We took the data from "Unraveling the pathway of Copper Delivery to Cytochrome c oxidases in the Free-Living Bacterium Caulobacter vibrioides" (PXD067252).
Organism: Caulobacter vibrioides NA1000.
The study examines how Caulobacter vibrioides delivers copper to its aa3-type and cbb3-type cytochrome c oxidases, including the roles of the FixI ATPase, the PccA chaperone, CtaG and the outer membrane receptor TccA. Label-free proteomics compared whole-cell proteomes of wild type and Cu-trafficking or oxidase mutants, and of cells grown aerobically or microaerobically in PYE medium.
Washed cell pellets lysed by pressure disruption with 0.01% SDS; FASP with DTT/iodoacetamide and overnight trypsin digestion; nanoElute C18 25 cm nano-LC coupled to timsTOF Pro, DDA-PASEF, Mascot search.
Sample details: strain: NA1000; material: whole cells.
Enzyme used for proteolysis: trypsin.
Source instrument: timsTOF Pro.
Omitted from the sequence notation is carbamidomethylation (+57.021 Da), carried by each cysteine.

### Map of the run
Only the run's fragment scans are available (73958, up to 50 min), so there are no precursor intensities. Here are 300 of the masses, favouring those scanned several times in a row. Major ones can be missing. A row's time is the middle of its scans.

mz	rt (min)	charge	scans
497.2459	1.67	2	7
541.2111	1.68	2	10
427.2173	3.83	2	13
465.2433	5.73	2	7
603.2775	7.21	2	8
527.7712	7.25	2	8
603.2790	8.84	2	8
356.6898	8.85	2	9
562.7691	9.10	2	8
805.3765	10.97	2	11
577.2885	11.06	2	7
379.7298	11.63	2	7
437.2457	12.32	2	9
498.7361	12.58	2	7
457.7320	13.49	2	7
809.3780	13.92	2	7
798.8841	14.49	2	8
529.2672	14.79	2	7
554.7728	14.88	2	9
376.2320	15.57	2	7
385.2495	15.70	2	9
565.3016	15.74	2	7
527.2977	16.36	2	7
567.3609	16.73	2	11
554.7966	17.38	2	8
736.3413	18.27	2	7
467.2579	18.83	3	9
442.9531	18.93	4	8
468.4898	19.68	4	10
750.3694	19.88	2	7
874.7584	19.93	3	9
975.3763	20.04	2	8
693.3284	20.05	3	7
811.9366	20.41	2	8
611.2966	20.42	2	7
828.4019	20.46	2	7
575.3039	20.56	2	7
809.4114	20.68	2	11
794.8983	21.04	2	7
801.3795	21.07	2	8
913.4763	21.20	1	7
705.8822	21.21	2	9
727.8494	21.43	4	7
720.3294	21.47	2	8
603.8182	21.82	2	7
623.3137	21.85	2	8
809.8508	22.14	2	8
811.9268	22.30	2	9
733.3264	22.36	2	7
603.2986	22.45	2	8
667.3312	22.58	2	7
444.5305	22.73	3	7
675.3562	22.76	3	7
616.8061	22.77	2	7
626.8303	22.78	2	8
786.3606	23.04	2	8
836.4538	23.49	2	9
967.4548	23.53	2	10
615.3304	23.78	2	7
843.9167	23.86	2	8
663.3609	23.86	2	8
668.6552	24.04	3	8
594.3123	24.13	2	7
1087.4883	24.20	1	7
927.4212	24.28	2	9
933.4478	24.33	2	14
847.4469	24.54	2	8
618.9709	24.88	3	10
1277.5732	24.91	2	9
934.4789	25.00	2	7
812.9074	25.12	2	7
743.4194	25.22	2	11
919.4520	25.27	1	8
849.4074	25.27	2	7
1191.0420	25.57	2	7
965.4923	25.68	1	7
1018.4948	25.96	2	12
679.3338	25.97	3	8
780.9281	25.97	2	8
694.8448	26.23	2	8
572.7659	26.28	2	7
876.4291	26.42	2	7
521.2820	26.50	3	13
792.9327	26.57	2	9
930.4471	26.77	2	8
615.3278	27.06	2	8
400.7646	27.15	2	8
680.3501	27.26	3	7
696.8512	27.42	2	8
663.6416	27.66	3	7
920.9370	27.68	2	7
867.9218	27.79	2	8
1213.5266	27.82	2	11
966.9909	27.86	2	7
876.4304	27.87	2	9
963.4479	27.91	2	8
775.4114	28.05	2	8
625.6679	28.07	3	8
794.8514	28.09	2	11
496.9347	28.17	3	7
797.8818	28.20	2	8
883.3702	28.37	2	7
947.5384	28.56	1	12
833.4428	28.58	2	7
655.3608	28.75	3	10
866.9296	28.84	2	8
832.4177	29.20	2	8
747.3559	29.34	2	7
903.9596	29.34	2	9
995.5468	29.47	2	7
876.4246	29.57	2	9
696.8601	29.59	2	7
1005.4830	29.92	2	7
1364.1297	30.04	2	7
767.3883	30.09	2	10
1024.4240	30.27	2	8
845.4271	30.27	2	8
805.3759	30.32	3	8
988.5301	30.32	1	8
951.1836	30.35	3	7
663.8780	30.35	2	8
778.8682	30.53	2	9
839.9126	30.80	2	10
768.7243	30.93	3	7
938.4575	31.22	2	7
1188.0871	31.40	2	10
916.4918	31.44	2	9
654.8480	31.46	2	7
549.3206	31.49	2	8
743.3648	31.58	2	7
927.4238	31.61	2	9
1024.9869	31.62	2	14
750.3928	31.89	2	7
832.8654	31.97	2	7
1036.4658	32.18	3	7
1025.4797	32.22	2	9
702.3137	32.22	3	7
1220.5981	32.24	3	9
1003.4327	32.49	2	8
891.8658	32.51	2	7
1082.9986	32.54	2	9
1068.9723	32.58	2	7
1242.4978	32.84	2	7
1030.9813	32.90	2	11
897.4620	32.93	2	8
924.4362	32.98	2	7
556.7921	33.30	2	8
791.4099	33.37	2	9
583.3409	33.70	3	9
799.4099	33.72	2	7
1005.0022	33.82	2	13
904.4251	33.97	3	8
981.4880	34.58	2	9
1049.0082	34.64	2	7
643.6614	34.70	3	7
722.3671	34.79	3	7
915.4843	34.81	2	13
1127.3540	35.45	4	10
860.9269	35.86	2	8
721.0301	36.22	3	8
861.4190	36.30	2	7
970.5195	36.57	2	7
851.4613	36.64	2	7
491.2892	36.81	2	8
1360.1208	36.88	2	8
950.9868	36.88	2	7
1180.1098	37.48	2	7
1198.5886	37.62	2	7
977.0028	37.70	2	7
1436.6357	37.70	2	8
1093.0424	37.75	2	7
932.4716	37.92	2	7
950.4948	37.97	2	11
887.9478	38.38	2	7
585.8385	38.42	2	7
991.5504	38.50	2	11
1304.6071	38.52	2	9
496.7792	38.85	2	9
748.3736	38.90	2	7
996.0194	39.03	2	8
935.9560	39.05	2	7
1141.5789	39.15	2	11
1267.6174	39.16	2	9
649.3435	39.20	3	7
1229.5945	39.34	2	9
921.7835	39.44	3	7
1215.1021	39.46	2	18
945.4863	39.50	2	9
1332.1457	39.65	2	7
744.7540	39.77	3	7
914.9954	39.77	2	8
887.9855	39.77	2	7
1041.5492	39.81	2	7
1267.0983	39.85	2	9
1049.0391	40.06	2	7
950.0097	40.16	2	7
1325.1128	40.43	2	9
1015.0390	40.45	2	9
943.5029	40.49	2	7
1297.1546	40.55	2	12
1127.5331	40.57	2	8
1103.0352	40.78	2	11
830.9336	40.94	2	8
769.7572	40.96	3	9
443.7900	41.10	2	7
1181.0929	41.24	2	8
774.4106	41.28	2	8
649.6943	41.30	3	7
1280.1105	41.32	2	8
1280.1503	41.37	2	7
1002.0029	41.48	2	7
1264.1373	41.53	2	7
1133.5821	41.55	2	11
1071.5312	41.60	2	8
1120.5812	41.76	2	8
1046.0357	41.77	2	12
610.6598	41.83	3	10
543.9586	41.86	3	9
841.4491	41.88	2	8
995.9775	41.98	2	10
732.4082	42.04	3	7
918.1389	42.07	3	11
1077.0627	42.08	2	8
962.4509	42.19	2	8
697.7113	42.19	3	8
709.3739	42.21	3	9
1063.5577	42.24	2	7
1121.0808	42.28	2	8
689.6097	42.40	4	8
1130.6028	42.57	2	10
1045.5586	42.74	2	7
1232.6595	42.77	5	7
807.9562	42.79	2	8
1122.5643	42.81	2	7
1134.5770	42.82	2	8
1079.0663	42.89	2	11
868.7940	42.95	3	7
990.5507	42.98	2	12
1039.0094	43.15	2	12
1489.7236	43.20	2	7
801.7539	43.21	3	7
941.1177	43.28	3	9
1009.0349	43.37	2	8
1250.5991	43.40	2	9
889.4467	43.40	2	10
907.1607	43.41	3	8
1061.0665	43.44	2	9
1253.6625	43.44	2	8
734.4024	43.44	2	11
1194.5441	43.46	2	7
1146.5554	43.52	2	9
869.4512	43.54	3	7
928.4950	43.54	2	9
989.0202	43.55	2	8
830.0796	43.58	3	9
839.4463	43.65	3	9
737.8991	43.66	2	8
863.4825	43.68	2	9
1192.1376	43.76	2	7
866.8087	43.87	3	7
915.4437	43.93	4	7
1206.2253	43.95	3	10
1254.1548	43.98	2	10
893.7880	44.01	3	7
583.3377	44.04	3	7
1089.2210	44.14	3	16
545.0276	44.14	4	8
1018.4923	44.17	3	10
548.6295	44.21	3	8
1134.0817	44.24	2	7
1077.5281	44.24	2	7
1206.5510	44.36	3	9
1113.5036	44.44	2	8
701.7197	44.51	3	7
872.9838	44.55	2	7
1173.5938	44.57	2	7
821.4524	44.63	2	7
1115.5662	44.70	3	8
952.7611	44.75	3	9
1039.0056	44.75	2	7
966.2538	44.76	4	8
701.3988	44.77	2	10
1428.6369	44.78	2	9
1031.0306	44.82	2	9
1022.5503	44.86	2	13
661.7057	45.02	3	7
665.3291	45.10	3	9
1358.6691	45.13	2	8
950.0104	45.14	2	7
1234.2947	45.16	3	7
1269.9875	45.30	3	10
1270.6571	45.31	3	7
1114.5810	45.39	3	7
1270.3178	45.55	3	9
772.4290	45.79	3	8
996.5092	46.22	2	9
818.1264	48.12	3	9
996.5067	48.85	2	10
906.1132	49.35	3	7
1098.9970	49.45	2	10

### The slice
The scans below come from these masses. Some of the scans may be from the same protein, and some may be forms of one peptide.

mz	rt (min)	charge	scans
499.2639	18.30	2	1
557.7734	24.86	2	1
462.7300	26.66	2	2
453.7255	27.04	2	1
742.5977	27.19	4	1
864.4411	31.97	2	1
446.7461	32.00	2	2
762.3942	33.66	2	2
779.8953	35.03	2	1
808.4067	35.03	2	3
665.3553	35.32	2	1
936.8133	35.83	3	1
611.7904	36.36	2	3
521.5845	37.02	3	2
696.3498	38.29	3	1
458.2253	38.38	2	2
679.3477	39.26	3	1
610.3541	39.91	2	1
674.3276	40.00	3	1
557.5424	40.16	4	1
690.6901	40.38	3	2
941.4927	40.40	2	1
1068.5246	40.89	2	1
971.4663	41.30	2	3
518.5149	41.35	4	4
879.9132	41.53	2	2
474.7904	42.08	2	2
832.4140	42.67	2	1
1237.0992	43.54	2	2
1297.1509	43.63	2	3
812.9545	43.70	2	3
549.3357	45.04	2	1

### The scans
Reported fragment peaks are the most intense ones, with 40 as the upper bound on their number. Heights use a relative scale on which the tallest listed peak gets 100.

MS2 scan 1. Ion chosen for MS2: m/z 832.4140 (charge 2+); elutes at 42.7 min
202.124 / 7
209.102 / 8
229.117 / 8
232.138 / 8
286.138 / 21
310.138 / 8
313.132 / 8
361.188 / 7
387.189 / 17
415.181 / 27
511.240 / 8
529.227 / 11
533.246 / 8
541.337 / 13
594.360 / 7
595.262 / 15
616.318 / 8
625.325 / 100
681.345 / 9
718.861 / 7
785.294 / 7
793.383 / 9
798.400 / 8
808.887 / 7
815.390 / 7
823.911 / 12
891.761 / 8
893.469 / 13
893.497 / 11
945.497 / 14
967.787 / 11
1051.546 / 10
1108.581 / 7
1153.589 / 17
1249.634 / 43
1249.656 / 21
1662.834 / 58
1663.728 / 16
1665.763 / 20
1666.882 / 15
Peak annotations: b2 = 229.117, b3 = 286.138, a4 = 387.189, b4 = 415.181, y11-H2O 2+ = 616.318, y11 2+ = 625.325, y7 = 893.469, y9 = 1051.546, y11 = 1249.634
Proposed peptide: DLGEPTGTFEELISR
Confidence: 90%
From: Acyl esterase protein (CCNA_00989, A0A0H3C6W3)

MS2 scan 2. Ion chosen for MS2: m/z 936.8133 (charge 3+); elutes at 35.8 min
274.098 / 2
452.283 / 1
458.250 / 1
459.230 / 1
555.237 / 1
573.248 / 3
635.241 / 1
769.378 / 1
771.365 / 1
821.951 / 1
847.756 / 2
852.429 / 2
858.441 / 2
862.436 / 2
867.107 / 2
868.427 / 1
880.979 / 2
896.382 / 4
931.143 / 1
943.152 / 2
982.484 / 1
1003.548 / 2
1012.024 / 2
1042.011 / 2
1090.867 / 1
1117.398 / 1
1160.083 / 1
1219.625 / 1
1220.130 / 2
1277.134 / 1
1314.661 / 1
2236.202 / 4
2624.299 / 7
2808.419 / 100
Peak annotations: b6-H2O = 555.237, b6 = 573.248, b8 = 769.378, y17-H2O 2+ = 880.979, precursor-NH3 3+ = 931.143, y10 = 1003.548, y19-NH3 2+ = 1012.024, y23 2+ = 1219.625, y23 2+ M+1 = 1220.130, y24 2+ = 1277.134, y21 = 2236.202, y25 = 2624.299, precursor = 2808.419
Proposed peptide: ALADSDPVNFHPLKNDATTAVSQAGLR
Confidence: 60%
Could also be: another sequence or form (confidence 40%)
From: RNA-binding protein ProXp-ala (CCNA_00110, A0A0H3C2S2), if the peptide is right

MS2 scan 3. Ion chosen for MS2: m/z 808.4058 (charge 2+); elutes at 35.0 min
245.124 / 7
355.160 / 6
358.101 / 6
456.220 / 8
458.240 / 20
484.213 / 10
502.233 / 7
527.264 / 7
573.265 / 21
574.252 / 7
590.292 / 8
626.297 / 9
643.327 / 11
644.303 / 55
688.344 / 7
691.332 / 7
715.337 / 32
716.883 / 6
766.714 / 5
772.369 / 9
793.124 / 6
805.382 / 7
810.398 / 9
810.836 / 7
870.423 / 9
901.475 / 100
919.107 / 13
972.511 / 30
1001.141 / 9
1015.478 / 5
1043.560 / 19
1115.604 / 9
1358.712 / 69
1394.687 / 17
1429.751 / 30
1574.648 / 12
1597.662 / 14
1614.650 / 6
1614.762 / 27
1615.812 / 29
Peak annotations: b4 = 355.160, int PFAAA = 458.240, b5-H2O = 484.213, b5 = 502.233, b6 = 573.265, b7-H2O = 626.297, b7 = 644.303, y7 = 691.332, b8 = 715.337, y9 = 901.475, y10 = 972.511, y11 = 1043.560, y14 = 1358.712, y15 = 1429.751, precursor = 1615.812
Proposed peptide: ADAPFAAAPISGDTVRG
Confidence: 99%
From: Type 1 capsular polysaccharide biosynthesis protein J (CCNA_00433, A0A0H3C5W2)

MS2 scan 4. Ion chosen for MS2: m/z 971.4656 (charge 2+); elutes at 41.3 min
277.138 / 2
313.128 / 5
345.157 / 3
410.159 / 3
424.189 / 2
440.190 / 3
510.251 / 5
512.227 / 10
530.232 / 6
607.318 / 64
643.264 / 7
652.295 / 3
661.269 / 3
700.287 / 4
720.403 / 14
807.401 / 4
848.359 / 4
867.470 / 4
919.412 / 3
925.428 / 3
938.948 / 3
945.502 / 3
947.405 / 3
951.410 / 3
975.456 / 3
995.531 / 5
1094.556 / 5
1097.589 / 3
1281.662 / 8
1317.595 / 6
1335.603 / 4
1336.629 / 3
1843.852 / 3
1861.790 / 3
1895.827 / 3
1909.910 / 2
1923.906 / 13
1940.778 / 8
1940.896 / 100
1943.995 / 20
Peak annotations: b3-H2O = 313.128, int SWA = 345.157, b6-H2O = 512.227, b6 = 530.232, y5 = 607.318, b7-H2O = 643.264, b7 = 661.269, b8-H2O = 700.287, y6 = 720.403, y7 = 867.470, a10 = 919.412, b10 = 947.405, y8 = 995.531, y11 = 1281.662, b13-H2O = 1317.595, b13 = 1335.603
Proposed peptide: GSWAGAMGQTQFIPTSFR
Confidence: 90%
From: Membrane-bound lytic murein transglycosylase B (CCNA_03431, A0A0H3CBK3)

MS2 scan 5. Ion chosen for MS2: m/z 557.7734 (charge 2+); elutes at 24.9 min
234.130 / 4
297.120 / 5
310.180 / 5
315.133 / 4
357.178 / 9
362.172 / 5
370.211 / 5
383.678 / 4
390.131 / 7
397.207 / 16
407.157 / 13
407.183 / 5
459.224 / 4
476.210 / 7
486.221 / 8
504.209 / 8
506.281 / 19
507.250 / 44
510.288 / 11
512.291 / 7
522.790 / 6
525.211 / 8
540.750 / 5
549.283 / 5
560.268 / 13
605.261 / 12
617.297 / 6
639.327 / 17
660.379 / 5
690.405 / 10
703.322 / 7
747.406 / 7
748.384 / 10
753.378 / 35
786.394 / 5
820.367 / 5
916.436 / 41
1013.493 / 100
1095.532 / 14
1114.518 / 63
Peak annotations: y2 = 310.180, int NEL = 357.178, b3 = 362.172, y3 = 397.207, int YNE = 407.157, b4 = 476.210, int PYNE = 504.209, y8 2+ = 507.250, y4 = 510.288, b5 = 605.261, y5 = 639.327, y6 = 753.378, y7 = 916.436, y8 = 1013.493
Proposed peptide: TPYNELSYK
Confidence: 99%
From: Acyl esterase protein (CCNA_00989, A0A0H3C6W3)

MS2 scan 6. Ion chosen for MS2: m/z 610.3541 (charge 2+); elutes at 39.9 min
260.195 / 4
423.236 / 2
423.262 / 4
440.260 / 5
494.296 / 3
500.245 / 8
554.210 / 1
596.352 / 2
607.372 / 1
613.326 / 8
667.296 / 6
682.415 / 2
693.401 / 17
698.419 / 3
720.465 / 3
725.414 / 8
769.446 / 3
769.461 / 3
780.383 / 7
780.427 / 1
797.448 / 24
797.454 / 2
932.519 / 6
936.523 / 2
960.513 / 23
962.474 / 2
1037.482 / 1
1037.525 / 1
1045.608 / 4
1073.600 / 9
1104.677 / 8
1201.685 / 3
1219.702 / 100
Peak annotations: y2 = 260.195, y3 = 423.262, y4 = 494.296, b4 = 500.245, y5 = 607.372, b5 = 613.326, y6 = 720.465, a7 = 769.461, b7-NH3 = 780.427, b7 = 797.454, a8 = 932.519, b8 = 960.513, a9 = 1045.608, b9 = 1073.600, y9 = 1104.677, precursor = 1219.702
Proposed peptide: DRIDLIAYLK
Confidence: 99%
From: Cytochrome c (CCNA_01268, A0A0H3C7Q4)
Another precursor seems to contribute: HNGGMGLLLSGVPGVPPAR [z=3] - y4 = 440.260, b6 = 554.210, y6 = 596.352, b7 = 667.296, y7 = 693.401, b8 = 780.383, y10 = 936.523, b11 = 1037.525

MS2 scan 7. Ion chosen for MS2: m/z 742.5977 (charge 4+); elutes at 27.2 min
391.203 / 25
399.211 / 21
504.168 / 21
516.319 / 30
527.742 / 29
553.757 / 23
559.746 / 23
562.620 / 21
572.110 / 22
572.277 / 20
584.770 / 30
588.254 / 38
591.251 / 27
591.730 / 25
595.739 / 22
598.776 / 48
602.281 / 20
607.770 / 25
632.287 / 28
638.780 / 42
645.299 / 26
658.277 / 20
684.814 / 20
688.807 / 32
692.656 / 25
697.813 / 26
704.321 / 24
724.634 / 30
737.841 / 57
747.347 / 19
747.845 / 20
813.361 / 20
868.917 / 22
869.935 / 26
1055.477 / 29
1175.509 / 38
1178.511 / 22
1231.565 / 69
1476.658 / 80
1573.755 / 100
Peak annotations: y10 2+ = 588.254, b12-NH3 2+ = 607.770, y11 2+ = 638.780, b13-H2O 2+ = 688.807, b13 2+ = 697.813, y13 2+ = 737.841, b14 2+ = 747.347, b14 2+ M+1 = 747.845, y15 2+ = 868.917, y10 = 1175.509, b12 = 1231.565, b14-NH3 = 1476.658, y14 = 1573.755
Proposed peptide: SVNSDKEASANQYVVVTPSNHCGFNSR
Confidence: 60%
Could also be: another sequence or form (confidence 40%)
From: Acyl esterase protein (CCNA_00989, A0A0H3C6W3), if the peptide is right

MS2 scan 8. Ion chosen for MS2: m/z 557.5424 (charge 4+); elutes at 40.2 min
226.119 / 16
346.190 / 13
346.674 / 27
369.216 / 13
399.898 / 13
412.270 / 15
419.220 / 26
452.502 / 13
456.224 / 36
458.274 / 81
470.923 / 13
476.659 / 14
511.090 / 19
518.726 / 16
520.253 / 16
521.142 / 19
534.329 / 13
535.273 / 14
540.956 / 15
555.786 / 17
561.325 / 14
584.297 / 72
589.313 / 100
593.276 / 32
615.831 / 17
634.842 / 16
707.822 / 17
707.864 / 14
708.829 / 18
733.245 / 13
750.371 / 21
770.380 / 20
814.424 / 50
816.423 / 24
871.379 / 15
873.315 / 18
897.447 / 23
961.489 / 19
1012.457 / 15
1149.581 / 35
Peak annotations: int PQ = 226.119, y6 2+ = 346.674, y4 = 456.224, b4 = 458.274, y10 2+ = 555.786, y11 2+ = 584.297, b5 = 589.313, y5 = 593.276, b11 2+ = 615.831, b7 = 814.424, b8 = 961.489, y11-H2O = 1149.581
Proposed peptide: RSTIMPQFVGLTFGVHN(deam)GHK
Confidence: 75%
Could also be: another sequence or form (confidence 25%)
From: Small ribosomal subunit protein uS19 (rpsS, B8H4D8), if the peptide is right

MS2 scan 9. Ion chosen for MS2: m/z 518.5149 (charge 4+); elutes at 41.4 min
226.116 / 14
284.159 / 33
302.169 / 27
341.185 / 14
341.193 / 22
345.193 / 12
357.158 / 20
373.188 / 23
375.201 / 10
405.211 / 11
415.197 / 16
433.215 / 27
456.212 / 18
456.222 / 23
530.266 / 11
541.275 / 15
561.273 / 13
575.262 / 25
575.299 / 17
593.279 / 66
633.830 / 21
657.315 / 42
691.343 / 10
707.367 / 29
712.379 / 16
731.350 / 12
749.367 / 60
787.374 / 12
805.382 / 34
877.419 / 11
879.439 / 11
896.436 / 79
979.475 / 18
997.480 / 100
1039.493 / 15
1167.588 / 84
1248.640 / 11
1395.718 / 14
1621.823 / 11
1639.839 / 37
Peak annotations: b3-H2O = 284.159, b3 = 302.169, y3 = 341.193, int MPQ = 357.158, int PQF = 373.188, int QFV = 375.201, int TFGV = 405.211, b4-H2O = 415.197, b4 = 433.215, y4 = 456.222, b5 = 530.266, y11-H2O 2+ = 575.299, y5 = 593.279, y12 2+ = 633.830, y13 2+ = 707.367, y7 = 749.367, b7-H2O = 787.374, b7 = 805.382, y8 = 896.436, y9-H2O = 979.475, y9 = 997.480, y11 = 1167.588, y12-H2O = 1248.640, y13-H2O = 1395.718, y15-NH3 = 1621.823
Proposed peptide: STIMPQFVGLTFGVHN(deam)GHK
Confidence: 99%
From: Small ribosomal subunit protein uS19 (rpsS, B8H4D8)

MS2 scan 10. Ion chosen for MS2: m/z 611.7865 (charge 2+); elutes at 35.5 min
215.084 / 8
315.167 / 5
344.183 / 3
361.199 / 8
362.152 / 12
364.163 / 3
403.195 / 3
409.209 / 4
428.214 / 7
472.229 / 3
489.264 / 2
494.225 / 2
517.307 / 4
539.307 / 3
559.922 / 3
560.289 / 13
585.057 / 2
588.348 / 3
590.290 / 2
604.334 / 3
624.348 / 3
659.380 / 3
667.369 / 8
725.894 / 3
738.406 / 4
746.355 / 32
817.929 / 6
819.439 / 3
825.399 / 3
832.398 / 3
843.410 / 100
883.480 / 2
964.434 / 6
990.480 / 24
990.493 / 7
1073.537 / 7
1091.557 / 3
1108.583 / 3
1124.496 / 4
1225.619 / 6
Peak annotations: b2-H2O = 215.084, y2 = 361.199, b3-H2O = 362.152, int TFPG = 403.195, y3-NH3 = 472.229, y3 = 489.264, y4 = 560.289, y6 = 746.355, y7-H2O = 825.399, y7 = 843.410, y8 = 990.480
Proposed peptide: MTFPGEAQWR
Confidence: 99%
From: FkbM methyltransferase family protein (CCNA_01165, A0A0H3C7G3)
Another precursor seems to contribute: TVNALEVELQAQHNLR [z=3] - b3 = 315.167, y4 = 539.307, y6 = 738.406, y9 = 1108.583

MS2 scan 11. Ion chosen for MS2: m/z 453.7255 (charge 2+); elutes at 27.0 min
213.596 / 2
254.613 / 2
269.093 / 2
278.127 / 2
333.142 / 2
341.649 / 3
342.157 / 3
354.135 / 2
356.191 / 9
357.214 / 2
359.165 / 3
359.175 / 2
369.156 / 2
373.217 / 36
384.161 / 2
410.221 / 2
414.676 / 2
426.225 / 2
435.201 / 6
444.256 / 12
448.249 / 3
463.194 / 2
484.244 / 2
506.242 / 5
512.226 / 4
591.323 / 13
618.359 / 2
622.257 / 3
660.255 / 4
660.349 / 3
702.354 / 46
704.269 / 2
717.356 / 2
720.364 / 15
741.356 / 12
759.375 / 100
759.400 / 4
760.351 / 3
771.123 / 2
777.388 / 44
Peak annotations: no assignments
Proposed peptide: unknown

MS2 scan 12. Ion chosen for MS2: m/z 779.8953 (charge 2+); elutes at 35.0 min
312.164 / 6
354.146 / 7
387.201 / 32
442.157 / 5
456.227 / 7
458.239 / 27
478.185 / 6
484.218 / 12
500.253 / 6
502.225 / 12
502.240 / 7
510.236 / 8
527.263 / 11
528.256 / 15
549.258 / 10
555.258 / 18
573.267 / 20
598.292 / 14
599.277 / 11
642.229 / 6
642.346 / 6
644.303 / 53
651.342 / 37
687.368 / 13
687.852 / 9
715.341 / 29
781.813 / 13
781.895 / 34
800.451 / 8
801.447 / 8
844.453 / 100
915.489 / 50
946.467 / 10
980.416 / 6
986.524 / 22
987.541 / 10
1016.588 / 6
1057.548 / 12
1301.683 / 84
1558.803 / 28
Compared with scan 3, this peptide measures about 57.02 Da lighter. The peaks in common include scan 3's b5, b6, b7 and b8. Moved by the same mass: that scan's y9 to 844.453 (y8 here), y10 to 915.489 (y9 here), y11 to 986.524 (y10 here), y14 to 1301.683 (y13 here).
Peak annotations: int APFA = 387.201, int PFAAA = 458.239, b5-H2O = 484.218, b5 = 502.225, b6-H2O = 555.258, b6 = 573.267, y13-H2O 2+ = 642.346, b7 = 644.303, y13 2+ = 651.342, b8 = 715.341, y8 = 844.453, y9 = 915.489, y10 = 986.524, y11 = 1057.548, y13 = 1301.683
Proposed peptide: ADAPFAAAPISGDTVR
Confidence: 90%
From: Type 1 capsular polysaccharide biosynthesis protein J (CCNA_00433, A0A0H3C5W2)

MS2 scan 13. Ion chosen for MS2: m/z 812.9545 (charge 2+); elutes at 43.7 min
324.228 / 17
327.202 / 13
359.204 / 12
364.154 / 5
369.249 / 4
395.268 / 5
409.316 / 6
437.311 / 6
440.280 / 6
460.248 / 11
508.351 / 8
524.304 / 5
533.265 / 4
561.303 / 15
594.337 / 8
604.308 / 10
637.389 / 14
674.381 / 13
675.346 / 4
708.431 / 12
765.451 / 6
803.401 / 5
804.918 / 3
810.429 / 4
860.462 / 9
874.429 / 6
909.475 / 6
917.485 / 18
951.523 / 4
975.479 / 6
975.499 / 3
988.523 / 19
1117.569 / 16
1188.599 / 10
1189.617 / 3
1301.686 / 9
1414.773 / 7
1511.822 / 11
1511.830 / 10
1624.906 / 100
Peak annotations: b3 = 324.228, y3 = 359.204, int PLIA = 395.268, a4 = 409.316, b4 = 437.311, y4 = 460.248, b5 = 508.351, y5 = 561.303, b6 = 637.389, y6 = 674.381, b7 = 708.431, b8 = 765.451, y7 = 860.462, y8 = 917.485, b9 = 951.523, y9 = 988.523, y10 = 1117.569, y11 = 1188.599, y12 = 1301.686, y13 = 1414.773, y14 = 1511.822, precursor = 1624.906
Proposed peptide: LPLIAEAGWITTPSR
Confidence: 99%
From: FkbM methyltransferase family protein (CCNA_01165, A0A0H3C7G3)
Another precursor seems to contribute: ALAALPGVEQAQVVLTAQAAEGATR [z=3] - b4 = 327.202, y5 = 533.265, y6 = 604.308, y7 = 675.346, y8 = 803.401, y10 = 975.479

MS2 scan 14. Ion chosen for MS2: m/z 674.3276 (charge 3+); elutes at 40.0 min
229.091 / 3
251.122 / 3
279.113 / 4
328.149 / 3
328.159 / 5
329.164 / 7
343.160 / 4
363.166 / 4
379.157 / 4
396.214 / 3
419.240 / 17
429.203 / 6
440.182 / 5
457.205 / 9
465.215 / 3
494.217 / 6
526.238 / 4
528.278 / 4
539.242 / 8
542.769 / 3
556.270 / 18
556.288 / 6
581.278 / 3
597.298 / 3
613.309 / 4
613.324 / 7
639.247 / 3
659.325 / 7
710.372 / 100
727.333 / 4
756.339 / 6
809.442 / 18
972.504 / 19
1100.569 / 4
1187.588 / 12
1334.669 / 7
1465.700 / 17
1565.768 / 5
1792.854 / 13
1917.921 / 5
Peak annotations: int NN = 229.091, int NNV = 328.159, b3 = 343.160, int FSQ = 363.166, y3 = 419.240, b4-NH3 = 440.182, b4 = 457.205, int VMFS = 465.215, a5 = 528.278, b5-NH3 = 539.242, b5 = 556.270, y4 = 556.288, y5 = 613.324, y11-NH3 2+ = 659.325, y6 = 710.372, y7 = 809.442, y8 = 972.504, y9 = 1100.569, y10 = 1187.588, y11 = 1334.669, b13 = 1465.700, y15 = 1792.854
Proposed peptide: DINNVMFSQYVPGHPFR
Confidence: 99%
From: FkbM methyltransferase family protein (CCNA_01165, A0A0H3C7G3)

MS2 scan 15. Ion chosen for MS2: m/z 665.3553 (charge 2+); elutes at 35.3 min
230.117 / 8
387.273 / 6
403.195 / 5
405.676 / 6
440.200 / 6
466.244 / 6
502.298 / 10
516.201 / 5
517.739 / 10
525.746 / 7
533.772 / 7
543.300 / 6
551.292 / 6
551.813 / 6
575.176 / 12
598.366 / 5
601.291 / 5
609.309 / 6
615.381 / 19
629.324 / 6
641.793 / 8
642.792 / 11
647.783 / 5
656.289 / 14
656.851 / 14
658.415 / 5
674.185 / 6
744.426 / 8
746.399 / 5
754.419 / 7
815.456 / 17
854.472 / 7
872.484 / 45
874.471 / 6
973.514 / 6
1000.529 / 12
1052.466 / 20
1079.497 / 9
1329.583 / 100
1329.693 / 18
Peak annotations: y3 = 387.273, y4 = 502.298, y10 2+ = 551.292, y5-NH3 = 598.366, y5 = 615.381, precursor-NH3 2+ = 656.851, y6 = 744.426, y7 = 815.456, y8-H2O = 854.472, y8 = 872.484, y9 = 1000.529, precursor = 1329.693
Proposed peptide: IDTQGAELDVLR
Confidence: 99%
From: FkbM methyltransferase family protein (CCNA_01165, A0A0H3C7G3)

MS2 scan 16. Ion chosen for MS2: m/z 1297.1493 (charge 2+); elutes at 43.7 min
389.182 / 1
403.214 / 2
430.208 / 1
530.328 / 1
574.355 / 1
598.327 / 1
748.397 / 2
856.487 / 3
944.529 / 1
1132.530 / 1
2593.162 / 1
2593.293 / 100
Peak annotations: y5 = 530.328, y7 = 748.397, b9 = 856.487, y9 = 944.529, precursor = 2593.293
Proposed peptide: IPGGAFTLVDESYNANPVSMQAALK
Confidence: 60%
Could also be: another sequence or form (confidence 40%)
From: UDP-N-acetylmuramoyl-tripeptide--D-alanyl-D-alanine ligase (murF, A0A0H3C9K8), if the peptide is right

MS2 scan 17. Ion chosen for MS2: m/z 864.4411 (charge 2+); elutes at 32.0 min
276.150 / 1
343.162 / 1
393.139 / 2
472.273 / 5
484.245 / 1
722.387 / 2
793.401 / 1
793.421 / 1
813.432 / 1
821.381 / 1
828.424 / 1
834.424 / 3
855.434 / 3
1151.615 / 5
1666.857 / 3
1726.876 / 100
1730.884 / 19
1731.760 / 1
Peak annotations: b3 = 393.139, precursor-H2O 2+ = 855.434, y10 = 1151.615
Proposed peptide: YNDLAPNKPAVDWPK
Confidence: 60%
Could also be: another sequence or form (confidence 40%)
From: Acyl esterase protein (CCNA_00989, A0A0H3C6W3), if the peptide is right

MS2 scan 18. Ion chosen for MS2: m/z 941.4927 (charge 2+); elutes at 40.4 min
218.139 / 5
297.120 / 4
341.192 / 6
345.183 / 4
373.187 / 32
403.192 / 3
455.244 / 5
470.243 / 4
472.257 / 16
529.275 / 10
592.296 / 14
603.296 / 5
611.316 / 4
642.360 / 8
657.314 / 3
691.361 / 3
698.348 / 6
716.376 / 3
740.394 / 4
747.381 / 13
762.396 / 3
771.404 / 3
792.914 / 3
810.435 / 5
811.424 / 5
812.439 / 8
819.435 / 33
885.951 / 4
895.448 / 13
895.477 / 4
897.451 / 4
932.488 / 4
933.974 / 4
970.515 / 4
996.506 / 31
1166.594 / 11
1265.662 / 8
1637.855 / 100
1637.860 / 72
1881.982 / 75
Peak annotations: y3 = 341.192, int PQF = 373.187, y4 = 455.244, b4 = 470.243, int PQFV = 472.257, int PQFVG = 529.275, y5 = 592.296, int PQFVGL = 642.360, y6 = 691.361, y13-NH3 2+ = 698.348, b6 = 716.376, b14-H2O 2+ = 762.396, b14 2+ = 771.404, y15-H2O 2+ = 810.435, y15 2+ = 819.435, y8 = 895.448, precursor-H2O 2+ = 932.488, b9-NH3 = 970.515, y9 = 996.506, y11 = 1166.594, y12 = 1265.662, y15 = 1637.855, precursor = 1881.982
Proposed peptide: IMPQFVGLTFGVHNGHK
Confidence: 99%
From: Small ribosomal subunit protein uS19 (rpsS, B8H4D8)

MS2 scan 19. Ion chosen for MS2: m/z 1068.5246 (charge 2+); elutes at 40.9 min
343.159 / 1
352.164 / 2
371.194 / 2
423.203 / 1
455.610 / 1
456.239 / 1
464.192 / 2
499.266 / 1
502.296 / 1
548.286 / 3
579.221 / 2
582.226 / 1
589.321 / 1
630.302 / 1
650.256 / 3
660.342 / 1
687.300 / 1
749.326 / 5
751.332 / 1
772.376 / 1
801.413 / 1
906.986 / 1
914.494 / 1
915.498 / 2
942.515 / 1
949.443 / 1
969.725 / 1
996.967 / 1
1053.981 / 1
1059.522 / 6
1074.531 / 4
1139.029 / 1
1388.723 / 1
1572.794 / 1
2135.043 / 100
Peak annotations: b3 = 464.192, b4 = 579.221, b5 = 650.256, b6 = 749.326, y7 = 801.413, b8 = 949.443, precursor-H2O 2+ = 1059.522, y9 = 1074.531
Proposed peptide: YYHDAVSLILCEPLSAER
Confidence: 90%
From: FkbM methyltransferase family protein (CCNA_01165, A0A0H3C7G3)

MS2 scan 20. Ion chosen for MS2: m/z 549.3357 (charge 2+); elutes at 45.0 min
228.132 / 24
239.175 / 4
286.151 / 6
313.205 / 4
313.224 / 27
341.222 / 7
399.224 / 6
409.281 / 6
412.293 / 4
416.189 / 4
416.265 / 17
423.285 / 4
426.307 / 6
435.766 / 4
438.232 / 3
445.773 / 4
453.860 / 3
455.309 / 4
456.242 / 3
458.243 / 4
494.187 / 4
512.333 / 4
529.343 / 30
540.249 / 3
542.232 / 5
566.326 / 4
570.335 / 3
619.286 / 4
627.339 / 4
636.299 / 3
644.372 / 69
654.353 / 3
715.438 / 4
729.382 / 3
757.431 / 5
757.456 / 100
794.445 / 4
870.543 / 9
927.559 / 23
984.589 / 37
Peak annotations: b3 = 228.132, y2-NH3 = 286.151, a4 = 313.224, b4 = 341.222, int GLLD = 399.224, y3 = 416.265, y7 2+ = 435.766, y4 = 529.343, y5-NH3 = 627.339, y5 = 644.372, y6 = 757.456, y7 = 870.543, y8 = 927.559, y9 = 984.589
Proposed peptide: LGGLLDLLQR
Confidence: 99%
From: FkbM methyltransferase family protein (CCNA_01165, A0A0H3C7G3)

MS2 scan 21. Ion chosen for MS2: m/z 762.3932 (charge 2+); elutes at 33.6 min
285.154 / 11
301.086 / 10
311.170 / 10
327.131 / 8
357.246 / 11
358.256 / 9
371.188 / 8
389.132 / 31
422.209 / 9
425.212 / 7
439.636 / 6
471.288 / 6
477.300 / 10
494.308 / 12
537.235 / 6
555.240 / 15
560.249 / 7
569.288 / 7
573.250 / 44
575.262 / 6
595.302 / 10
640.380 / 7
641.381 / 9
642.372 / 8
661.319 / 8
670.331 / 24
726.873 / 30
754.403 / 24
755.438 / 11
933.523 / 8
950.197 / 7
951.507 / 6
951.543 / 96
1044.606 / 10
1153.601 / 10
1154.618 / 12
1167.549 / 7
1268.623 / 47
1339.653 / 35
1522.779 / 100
Peak annotations: int PVN = 311.170, y3 = 357.246, b4 = 371.188, int ADSD = 389.132, y4 = 494.308, b6-H2O = 555.240, b6 = 573.250, b11-H2O 2+ = 575.262, y5 = 641.381, y12-H2O 2+ = 661.319, y12 2+ = 670.331, y13 2+ = 726.873, y8 = 951.543, y10 = 1153.601, b11 = 1167.549, y11 = 1268.623, y12 = 1339.653
Proposed peptide: ALADSDPVNFHPLK
Confidence: 99%
From: RNA-binding protein ProXp-ala (CCNA_00110, A0A0H3C2S2)

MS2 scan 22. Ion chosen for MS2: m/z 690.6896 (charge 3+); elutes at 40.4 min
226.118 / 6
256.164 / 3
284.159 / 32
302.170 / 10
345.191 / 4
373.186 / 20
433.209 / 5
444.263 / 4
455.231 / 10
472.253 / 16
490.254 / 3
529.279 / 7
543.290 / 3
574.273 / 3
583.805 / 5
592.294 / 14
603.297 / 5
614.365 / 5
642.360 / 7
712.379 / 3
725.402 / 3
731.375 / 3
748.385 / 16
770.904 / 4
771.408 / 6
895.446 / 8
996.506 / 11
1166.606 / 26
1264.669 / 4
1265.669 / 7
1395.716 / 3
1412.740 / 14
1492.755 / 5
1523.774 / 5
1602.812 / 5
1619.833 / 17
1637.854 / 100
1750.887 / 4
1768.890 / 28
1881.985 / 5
Against scan 9, this peptide measures about 0.98 Da lighter. Recurring here: that scan's b3 and b4. Moved by the same mass: scan 9's y4 to 455.231, y5 to 592.294, y7 to 748.385, y8 to 895.446, y9 to 996.506.
Peak annotations: int PQ = 226.118, b3-H2O = 284.159, b3 = 302.170, int PQF = 373.186, b4 = 433.209, y4 = 455.231, int PQFV = 472.253, int PQFVG = 529.279, y11 2+ = 583.805, y5 = 592.294, int PQFVGL = 642.360, y7 = 748.385, y14 2+ = 770.904, y14 2+ M+1 = 771.408, y8 = 895.446, y9 = 996.506, y11 = 1166.606, y12 = 1265.669, y13-NH3 = 1395.716, y13 = 1412.740, y14-NH3 = 1523.774, y15-H2O = 1619.833, y15 = 1637.854, y16-H2O = 1750.887, y16 = 1768.890, y17 = 1881.985
Proposed peptide: STIMPQFVGLTFGVHNGHK
Confidence: 99%
From: Small ribosomal subunit protein uS19 (rpsS, B8H4D8)

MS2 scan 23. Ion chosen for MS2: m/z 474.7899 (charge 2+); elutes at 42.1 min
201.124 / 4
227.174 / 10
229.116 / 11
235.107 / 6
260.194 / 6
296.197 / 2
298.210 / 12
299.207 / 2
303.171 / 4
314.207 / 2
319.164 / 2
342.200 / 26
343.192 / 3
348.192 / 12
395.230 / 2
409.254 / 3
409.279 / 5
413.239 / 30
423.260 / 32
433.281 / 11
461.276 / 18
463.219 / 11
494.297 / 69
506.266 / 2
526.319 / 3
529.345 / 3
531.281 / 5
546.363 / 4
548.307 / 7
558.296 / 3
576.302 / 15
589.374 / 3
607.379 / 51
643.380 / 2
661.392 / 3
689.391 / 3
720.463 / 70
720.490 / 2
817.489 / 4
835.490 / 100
Against scan 6, the neutral mass is about 271.13 Da lighter. The peaks in common include that scan's y2, y3, y4, y5 and y6. Shifted by that mass: scan 6's b4 to 229.116 (b2 here), b5 to 342.200 (b3 here), b7 to 526.319 (b5 here), b8 to 689.391 (b6 here).
Peak annotations: a2 = 201.124, int LI = 227.174, b2 = 229.116, int AY = 235.107, y2 = 260.194, int LIA = 298.210, a3 = 314.207, b3 = 342.200, int IAY = 348.192, int DLIA = 413.239, y3 = 423.260, int LIAY = 461.276, y4 = 494.297, b5 = 526.319, y5 = 607.379, a6 = 661.392, b6 = 689.391, y6 = 720.463, y7-H2O = 817.489, y7 = 835.490
Proposed peptide: IDLIAYLK
Confidence: 99%
From: Cytochrome c (CCNA_01268, A0A0H3C7Q4)

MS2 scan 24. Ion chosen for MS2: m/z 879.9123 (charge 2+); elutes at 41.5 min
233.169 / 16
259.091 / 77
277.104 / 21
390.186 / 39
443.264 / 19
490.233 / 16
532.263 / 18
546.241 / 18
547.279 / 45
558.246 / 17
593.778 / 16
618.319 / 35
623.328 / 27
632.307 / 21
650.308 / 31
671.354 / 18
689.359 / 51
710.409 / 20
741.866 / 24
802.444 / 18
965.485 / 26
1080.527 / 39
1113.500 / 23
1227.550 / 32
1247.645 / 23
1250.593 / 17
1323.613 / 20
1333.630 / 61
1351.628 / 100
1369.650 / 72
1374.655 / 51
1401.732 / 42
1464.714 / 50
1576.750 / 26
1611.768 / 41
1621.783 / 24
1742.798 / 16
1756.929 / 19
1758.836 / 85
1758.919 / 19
Peak annotations: a2 = 233.169, y2-H2O = 259.091, y2 = 277.104, y3 = 390.186, b4-H2O = 443.264, b13 2+ = 741.866, b8 = 965.485, b9 = 1080.527, b11-H2O = 1250.593, b12-H2O = 1351.628, b12 = 1369.650, b13-H2O = 1464.714, b14 = 1611.768
Proposed peptide: FLSLYHGFDTSTLEE
Confidence: 90%
From: FkbM methyltransferase family protein (CCNA_01165, A0A0H3C7G3)

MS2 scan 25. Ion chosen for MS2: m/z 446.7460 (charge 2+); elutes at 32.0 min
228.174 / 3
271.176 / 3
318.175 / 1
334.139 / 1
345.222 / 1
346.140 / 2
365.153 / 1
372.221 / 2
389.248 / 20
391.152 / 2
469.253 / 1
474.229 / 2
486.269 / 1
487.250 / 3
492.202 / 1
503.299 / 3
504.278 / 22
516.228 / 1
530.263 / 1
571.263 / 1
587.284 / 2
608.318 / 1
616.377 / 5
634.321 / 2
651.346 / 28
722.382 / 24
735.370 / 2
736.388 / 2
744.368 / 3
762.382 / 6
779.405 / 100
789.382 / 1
Peak annotations: y2-NH3 = 271.176, int AFD = 334.139, y3-NH3 = 372.221, y3 = 389.248, y4-H2O = 486.269, y4-NH3 = 487.250, y4 = 504.278, b6-H2O = 587.284, y5-NH3 = 634.321, y5 = 651.346, y6 = 722.382, y7-NH3 = 762.382, y7 = 779.405
Proposed peptide: IGAFDTLR
Confidence: 99%
From: FkbM methyltransferase family protein (CCNA_01165, A0A0H3C7G3)

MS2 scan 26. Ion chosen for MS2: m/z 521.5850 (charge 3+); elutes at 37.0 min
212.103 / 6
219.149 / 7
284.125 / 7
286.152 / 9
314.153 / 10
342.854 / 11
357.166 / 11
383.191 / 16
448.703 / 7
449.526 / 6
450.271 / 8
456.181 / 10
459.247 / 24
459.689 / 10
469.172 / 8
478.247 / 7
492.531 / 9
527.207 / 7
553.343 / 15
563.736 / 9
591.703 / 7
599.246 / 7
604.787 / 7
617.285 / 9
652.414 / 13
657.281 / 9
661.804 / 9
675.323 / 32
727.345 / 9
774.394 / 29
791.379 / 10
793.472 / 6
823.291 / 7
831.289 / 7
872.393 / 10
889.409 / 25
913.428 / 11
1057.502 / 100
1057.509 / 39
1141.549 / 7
Peak annotations: int PAD = 284.125, int VPAD = 383.191, y3 = 459.247, y5 = 675.323, y6 = 774.394, y7-NH3 = 872.393, y7 = 889.409, y9 = 1057.509
Proposed peptide: AMGFVPADVTDFHR
Confidence: 90%
From: FkbM methyltransferase family protein (CCNA_01165, A0A0H3C7G3)

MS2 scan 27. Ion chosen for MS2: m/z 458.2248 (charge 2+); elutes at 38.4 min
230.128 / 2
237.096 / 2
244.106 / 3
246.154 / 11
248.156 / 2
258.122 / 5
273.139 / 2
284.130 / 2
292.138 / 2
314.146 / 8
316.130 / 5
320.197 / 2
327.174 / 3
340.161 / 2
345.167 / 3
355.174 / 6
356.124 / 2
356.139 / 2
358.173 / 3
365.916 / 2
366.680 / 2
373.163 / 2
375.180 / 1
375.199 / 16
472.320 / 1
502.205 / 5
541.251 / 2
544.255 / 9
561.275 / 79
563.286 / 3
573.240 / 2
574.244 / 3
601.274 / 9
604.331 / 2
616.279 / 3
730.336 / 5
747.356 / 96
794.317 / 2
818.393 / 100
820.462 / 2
Peak annotations: int AW-CO = 230.128, y2 = 246.154, int AW = 258.122, int WE = 316.130, int WW-CO = 345.167, b3 = 355.174, y3-NH3 = 358.173, int WW = 373.163, y3 = 375.199, int WWE = 502.205, b4 = 541.251, y4-NH3 = 544.255, y4 = 561.275, int AWWE = 573.240, y5-NH3 = 730.336, y5 = 747.356, y6 = 818.393
Proposed peptide: PAWWEAR
Confidence: 99%
From: Membrane-bound lytic murein transglycosylase B (CCNA_03431, A0A0H3CBK3)

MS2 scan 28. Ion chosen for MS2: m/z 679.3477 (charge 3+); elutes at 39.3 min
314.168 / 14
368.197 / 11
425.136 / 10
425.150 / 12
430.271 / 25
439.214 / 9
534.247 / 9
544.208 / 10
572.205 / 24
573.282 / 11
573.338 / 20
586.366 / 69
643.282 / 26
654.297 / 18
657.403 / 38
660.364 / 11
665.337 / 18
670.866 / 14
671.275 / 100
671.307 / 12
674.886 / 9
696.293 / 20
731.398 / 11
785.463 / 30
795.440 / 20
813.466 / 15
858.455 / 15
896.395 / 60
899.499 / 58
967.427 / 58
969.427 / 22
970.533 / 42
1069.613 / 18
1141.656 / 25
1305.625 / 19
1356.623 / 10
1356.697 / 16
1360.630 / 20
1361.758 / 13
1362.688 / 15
Peak annotations: b4 = 425.136, y4 = 430.271, b5 = 572.205, y6 = 586.366, a6 = 643.282, y7 = 657.403, b6 = 671.275, y9 = 785.463, b8 = 896.395, y10 = 899.499, b9 = 967.427, y11 = 970.533, y12 = 1069.613
Proposed peptide: DGHDFVPQAVANGAAGVLAAR
Confidence: 99%
From: UDP-N-acetylmuramoyl-tripeptide--D-alanyl-D-alanine ligase (murF, A0A0H3C9K8)

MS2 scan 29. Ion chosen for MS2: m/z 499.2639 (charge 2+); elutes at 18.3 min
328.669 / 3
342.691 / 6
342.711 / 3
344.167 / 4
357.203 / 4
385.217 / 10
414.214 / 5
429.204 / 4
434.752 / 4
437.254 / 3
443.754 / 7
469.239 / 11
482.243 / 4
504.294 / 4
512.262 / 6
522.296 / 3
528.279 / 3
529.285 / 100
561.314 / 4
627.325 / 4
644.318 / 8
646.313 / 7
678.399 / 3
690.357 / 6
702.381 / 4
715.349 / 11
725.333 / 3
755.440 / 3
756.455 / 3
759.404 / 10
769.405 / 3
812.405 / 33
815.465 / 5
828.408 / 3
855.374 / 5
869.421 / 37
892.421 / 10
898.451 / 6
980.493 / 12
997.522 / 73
Peak annotations: y2-NH3 = 344.167, b5 = 469.239, y4-NH3 = 512.262, y4 = 529.285, y5 = 644.318, y6 = 715.349, y7 = 812.405, y8 = 869.421, precursor = 997.522
Proposed peptide: KGPADPAWR
Confidence: 99%
From: Acyl esterase protein (CCNA_00989, A0A0H3C6W3)

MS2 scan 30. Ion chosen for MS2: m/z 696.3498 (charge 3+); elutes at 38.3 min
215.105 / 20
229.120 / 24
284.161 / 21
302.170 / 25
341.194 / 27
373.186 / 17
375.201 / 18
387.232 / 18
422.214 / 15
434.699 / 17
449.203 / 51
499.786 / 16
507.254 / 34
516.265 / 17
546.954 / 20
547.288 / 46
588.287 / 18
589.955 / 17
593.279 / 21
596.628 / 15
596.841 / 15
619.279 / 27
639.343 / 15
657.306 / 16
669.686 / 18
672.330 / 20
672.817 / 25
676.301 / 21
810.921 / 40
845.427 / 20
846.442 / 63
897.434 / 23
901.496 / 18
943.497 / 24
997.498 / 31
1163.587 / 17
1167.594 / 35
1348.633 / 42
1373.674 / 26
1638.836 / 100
Against scan 9, the neutral mass is about 16.00 Da heavier. The peaks in common include that scan's b3, y3, y5, y9 and y11. Moved by the same mass: that scan's b4 to 449.203.
Peak annotations: b3-H2O = 284.161, b3 = 302.170, y3 = 341.194, int PQF = 373.186, int QFV = 375.201, b4 = 449.203, y5 = 593.279, y15-H2O 2+ = 810.921, y9 = 997.498, y11 = 1167.594, y15 = 1638.836
Proposed peptide: STIM(ox)PQFVGLTFGVHN(deam)GHK
Confidence: 70%
Could also be: another sequence or form (confidence 30%)
From: Small ribosomal subunit protein uS19 (rpsS, B8H4D8), if the peptide is right

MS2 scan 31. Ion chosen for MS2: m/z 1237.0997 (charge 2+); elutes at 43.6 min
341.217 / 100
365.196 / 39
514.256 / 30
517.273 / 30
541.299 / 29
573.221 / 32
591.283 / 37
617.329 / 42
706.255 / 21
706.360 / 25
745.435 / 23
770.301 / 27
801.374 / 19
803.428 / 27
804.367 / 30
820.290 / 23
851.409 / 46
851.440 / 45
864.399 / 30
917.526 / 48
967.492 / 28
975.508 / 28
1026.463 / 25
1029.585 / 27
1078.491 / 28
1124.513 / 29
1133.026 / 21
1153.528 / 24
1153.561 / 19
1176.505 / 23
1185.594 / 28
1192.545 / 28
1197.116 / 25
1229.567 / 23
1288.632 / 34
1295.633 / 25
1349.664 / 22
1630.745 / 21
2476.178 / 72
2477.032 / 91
Peak annotations: y3 = 341.217, y5 = 541.299, b8 = 851.440, y7 = 864.399, b11 = 1124.513, y12 = 1349.664
Proposed peptide: LVFTGDAFDASAVTTLCYEAPPK
Confidence: 60%
Could also be: another sequence or form (confidence 40%)
From: FkbM methyltransferase family protein (CCNA_01165, A0A0H3C7G3), if the peptide is right

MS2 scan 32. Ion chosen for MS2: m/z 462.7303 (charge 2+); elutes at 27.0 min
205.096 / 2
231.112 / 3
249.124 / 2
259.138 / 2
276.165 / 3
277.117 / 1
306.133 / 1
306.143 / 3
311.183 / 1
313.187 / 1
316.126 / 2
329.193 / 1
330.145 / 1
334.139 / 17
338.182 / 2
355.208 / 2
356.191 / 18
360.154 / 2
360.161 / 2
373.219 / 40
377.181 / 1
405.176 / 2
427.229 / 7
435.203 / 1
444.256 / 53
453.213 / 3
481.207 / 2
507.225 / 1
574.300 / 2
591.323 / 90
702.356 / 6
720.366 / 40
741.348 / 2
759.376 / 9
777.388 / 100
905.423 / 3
Peak annotations: b2 = 205.096, int EF-CO = 249.124, y2-NH3 = 259.138, y2 = 276.165, int EF = 277.117, a3 = 306.143, b3-H2O = 316.126, b3 = 334.139, y3-H2O = 355.208, y3-NH3 = 356.191, y3 = 373.219, int GEFA = 405.176, y4-NH3 = 427.229, y4 = 444.256, a4 = 453.213, b4 = 481.207, y5-NH3 = 574.300, y5 = 591.323, y6-H2O = 702.356, y6 = 720.366, y7-H2O = 759.376, y7 = 777.388
Proposed peptide: FGEFAPTR
Confidence: 99%
From: Small ribosomal subunit protein uS19 (rpsS, B8H4D8)

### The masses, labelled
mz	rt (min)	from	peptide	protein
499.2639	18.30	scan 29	KGPADPAWR	Acyl esterase protein (A0A0H3C6W3)
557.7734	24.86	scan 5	TPYNELSYK	Acyl esterase protein (A0A0H3C6W3)
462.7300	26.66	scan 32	FGEFAPTR	rpsS
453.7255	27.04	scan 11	unassigned	-
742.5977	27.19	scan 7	SVNSDKEASANQYVVVTPSNHCGFNSR (uncertain)	Acyl esterase protein (A0A0H3C6W3), if the peptide is right
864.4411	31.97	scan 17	YNDLAPNKPAVDWPK (uncertain)	Acyl esterase protein (A0A0H3C6W3), if the peptide is right
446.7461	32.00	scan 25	IGAFDTLR	FkbM methyltransferase family protein (A0A0H3C7G3)
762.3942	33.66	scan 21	ALADSDPVNFHPLK	RNA-binding protein ProXp-ala (A0A0H3C2S2)
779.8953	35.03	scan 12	ADAPFAAAPISGDTVR	Type 1 capsular polysaccharide biosynthesis protein J (A0A0H3C5W2)
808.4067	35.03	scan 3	ADAPFAAAPISGDTVRG	Type 1 capsular polysaccharide biosynthesis protein J (A0A0H3C5W2)
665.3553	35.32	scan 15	IDTQGAELDVLR	FkbM methyltransferase family protein (A0A0H3C7G3)
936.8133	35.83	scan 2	ALADSDPVNFHPLKNDATTAVSQAGLR (uncertain)	RNA-binding protein ProXp-ala (A0A0H3C2S2), if the peptide is right
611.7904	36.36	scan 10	MTFPGEAQWR	FkbM methyltransferase family protein (A0A0H3C7G3)
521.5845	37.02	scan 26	AMGFVPADVTDFHR	FkbM methyltransferase family protein (A0A0H3C7G3)
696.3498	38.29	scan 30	STIM(ox)PQFVGLTFGVHN(deam)GHK (uncertain)	rpsS, if the peptide is right
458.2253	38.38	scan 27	PAWWEAR	Membrane-bound lytic murein transglycosylase B (A0A0H3CBK3)
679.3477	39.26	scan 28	DGHDFVPQAVANGAAGVLAAR	murF
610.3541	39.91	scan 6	DRIDLIAYLK	Cytochrome c (A0A0H3C7Q4)
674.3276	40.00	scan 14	DINNVMFSQYVPGHPFR	FkbM methyltransferase family protein (A0A0H3C7G3)
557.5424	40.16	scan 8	RSTIMPQFVGLTFGVHN(deam)GHK (uncertain)	rpsS, if the peptide is right
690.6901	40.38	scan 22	STIMPQFVGLTFGVHNGHK	rpsS
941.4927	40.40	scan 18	IMPQFVGLTFGVHNGHK	rpsS
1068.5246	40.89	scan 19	YYHDAVSLILCEPLSAER	FkbM methyltransferase family protein (A0A0H3C7G3)
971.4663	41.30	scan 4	GSWAGAMGQTQFIPTSFR	Membrane-bound lytic murein transglycosylase B (A0A0H3CBK3)
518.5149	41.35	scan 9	STIMPQFVGLTFGVHN(deam)GHK	rpsS
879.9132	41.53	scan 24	FLSLYHGFDTSTLEE	FkbM methyltransferase family protein (A0A0H3C7G3)
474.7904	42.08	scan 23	IDLIAYLK	Cytochrome c (A0A0H3C7Q4)
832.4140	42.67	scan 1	DLGEPTGTFEELISR	Acyl esterase protein (A0A0H3C6W3)
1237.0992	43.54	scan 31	LVFTGDAFDASAVTTLCYEAPPK (uncertain)	FkbM methyltransferase family protein (A0A0H3C7G3), if the peptide is right
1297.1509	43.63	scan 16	IPGGAFTLVDESYNANPVSMQAALK (uncertain)	murF, if the peptide is right
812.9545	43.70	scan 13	LPLIAEAGWITTPSR	FkbM methyltransferase family protein (A0A0H3C7G3)
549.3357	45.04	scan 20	LGGLLDLLQR	FkbM methyltransferase family protein (A0A0H3C7G3)

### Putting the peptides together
- Scans 1, 5 and 29: 3 peptides of Acyl esterase protein (CCNA_00989, A0A0H3C6W3). These scans cover residues 78-86 and 259-282 of its 633 residues. Scans 7 and 17 may belong here too.
- Scans 3 and 12: 2 peptides of Type 1 capsular polysaccharide biosynthesis protein J (CCNA_00433, A0A0H3C5W2). These scans cover residues 69-85 of its 85 residues.
- Scans 4 and 27: 2 peptides of Membrane-bound lytic murein transglycosylase B (CCNA_03431, A0A0H3CBK3). These scans cover residues 206-223 and 285-291 of its 433 residues.
- Scans 6 and 23: 2 peptides of Cytochrome c (CCNA_01268, A0A0H3C7Q4). These scans cover residues 149-158 of its 168 residues.
- Scans 9, 18, 22 and 32: 3 peptides of Small ribosomal subunit protein uS19 (rpsS, B8H4D8). These scans cover residues 38-56 and 71-78 of its 92 residues. Scans 8 and 30 may belong here too.
- Scans 10, 13, 14, 15, 19, 20, 24, 25 and 26: 9 peptides of FkbM methyltransferase family protein (CCNA_01165, A0A0H3C7G3). These scans cover residues 133-144, 181-194, 319-333, 373-382, 469-486, 664-673 and 773-812 of its 812 residues. Scan 31 may belong here too.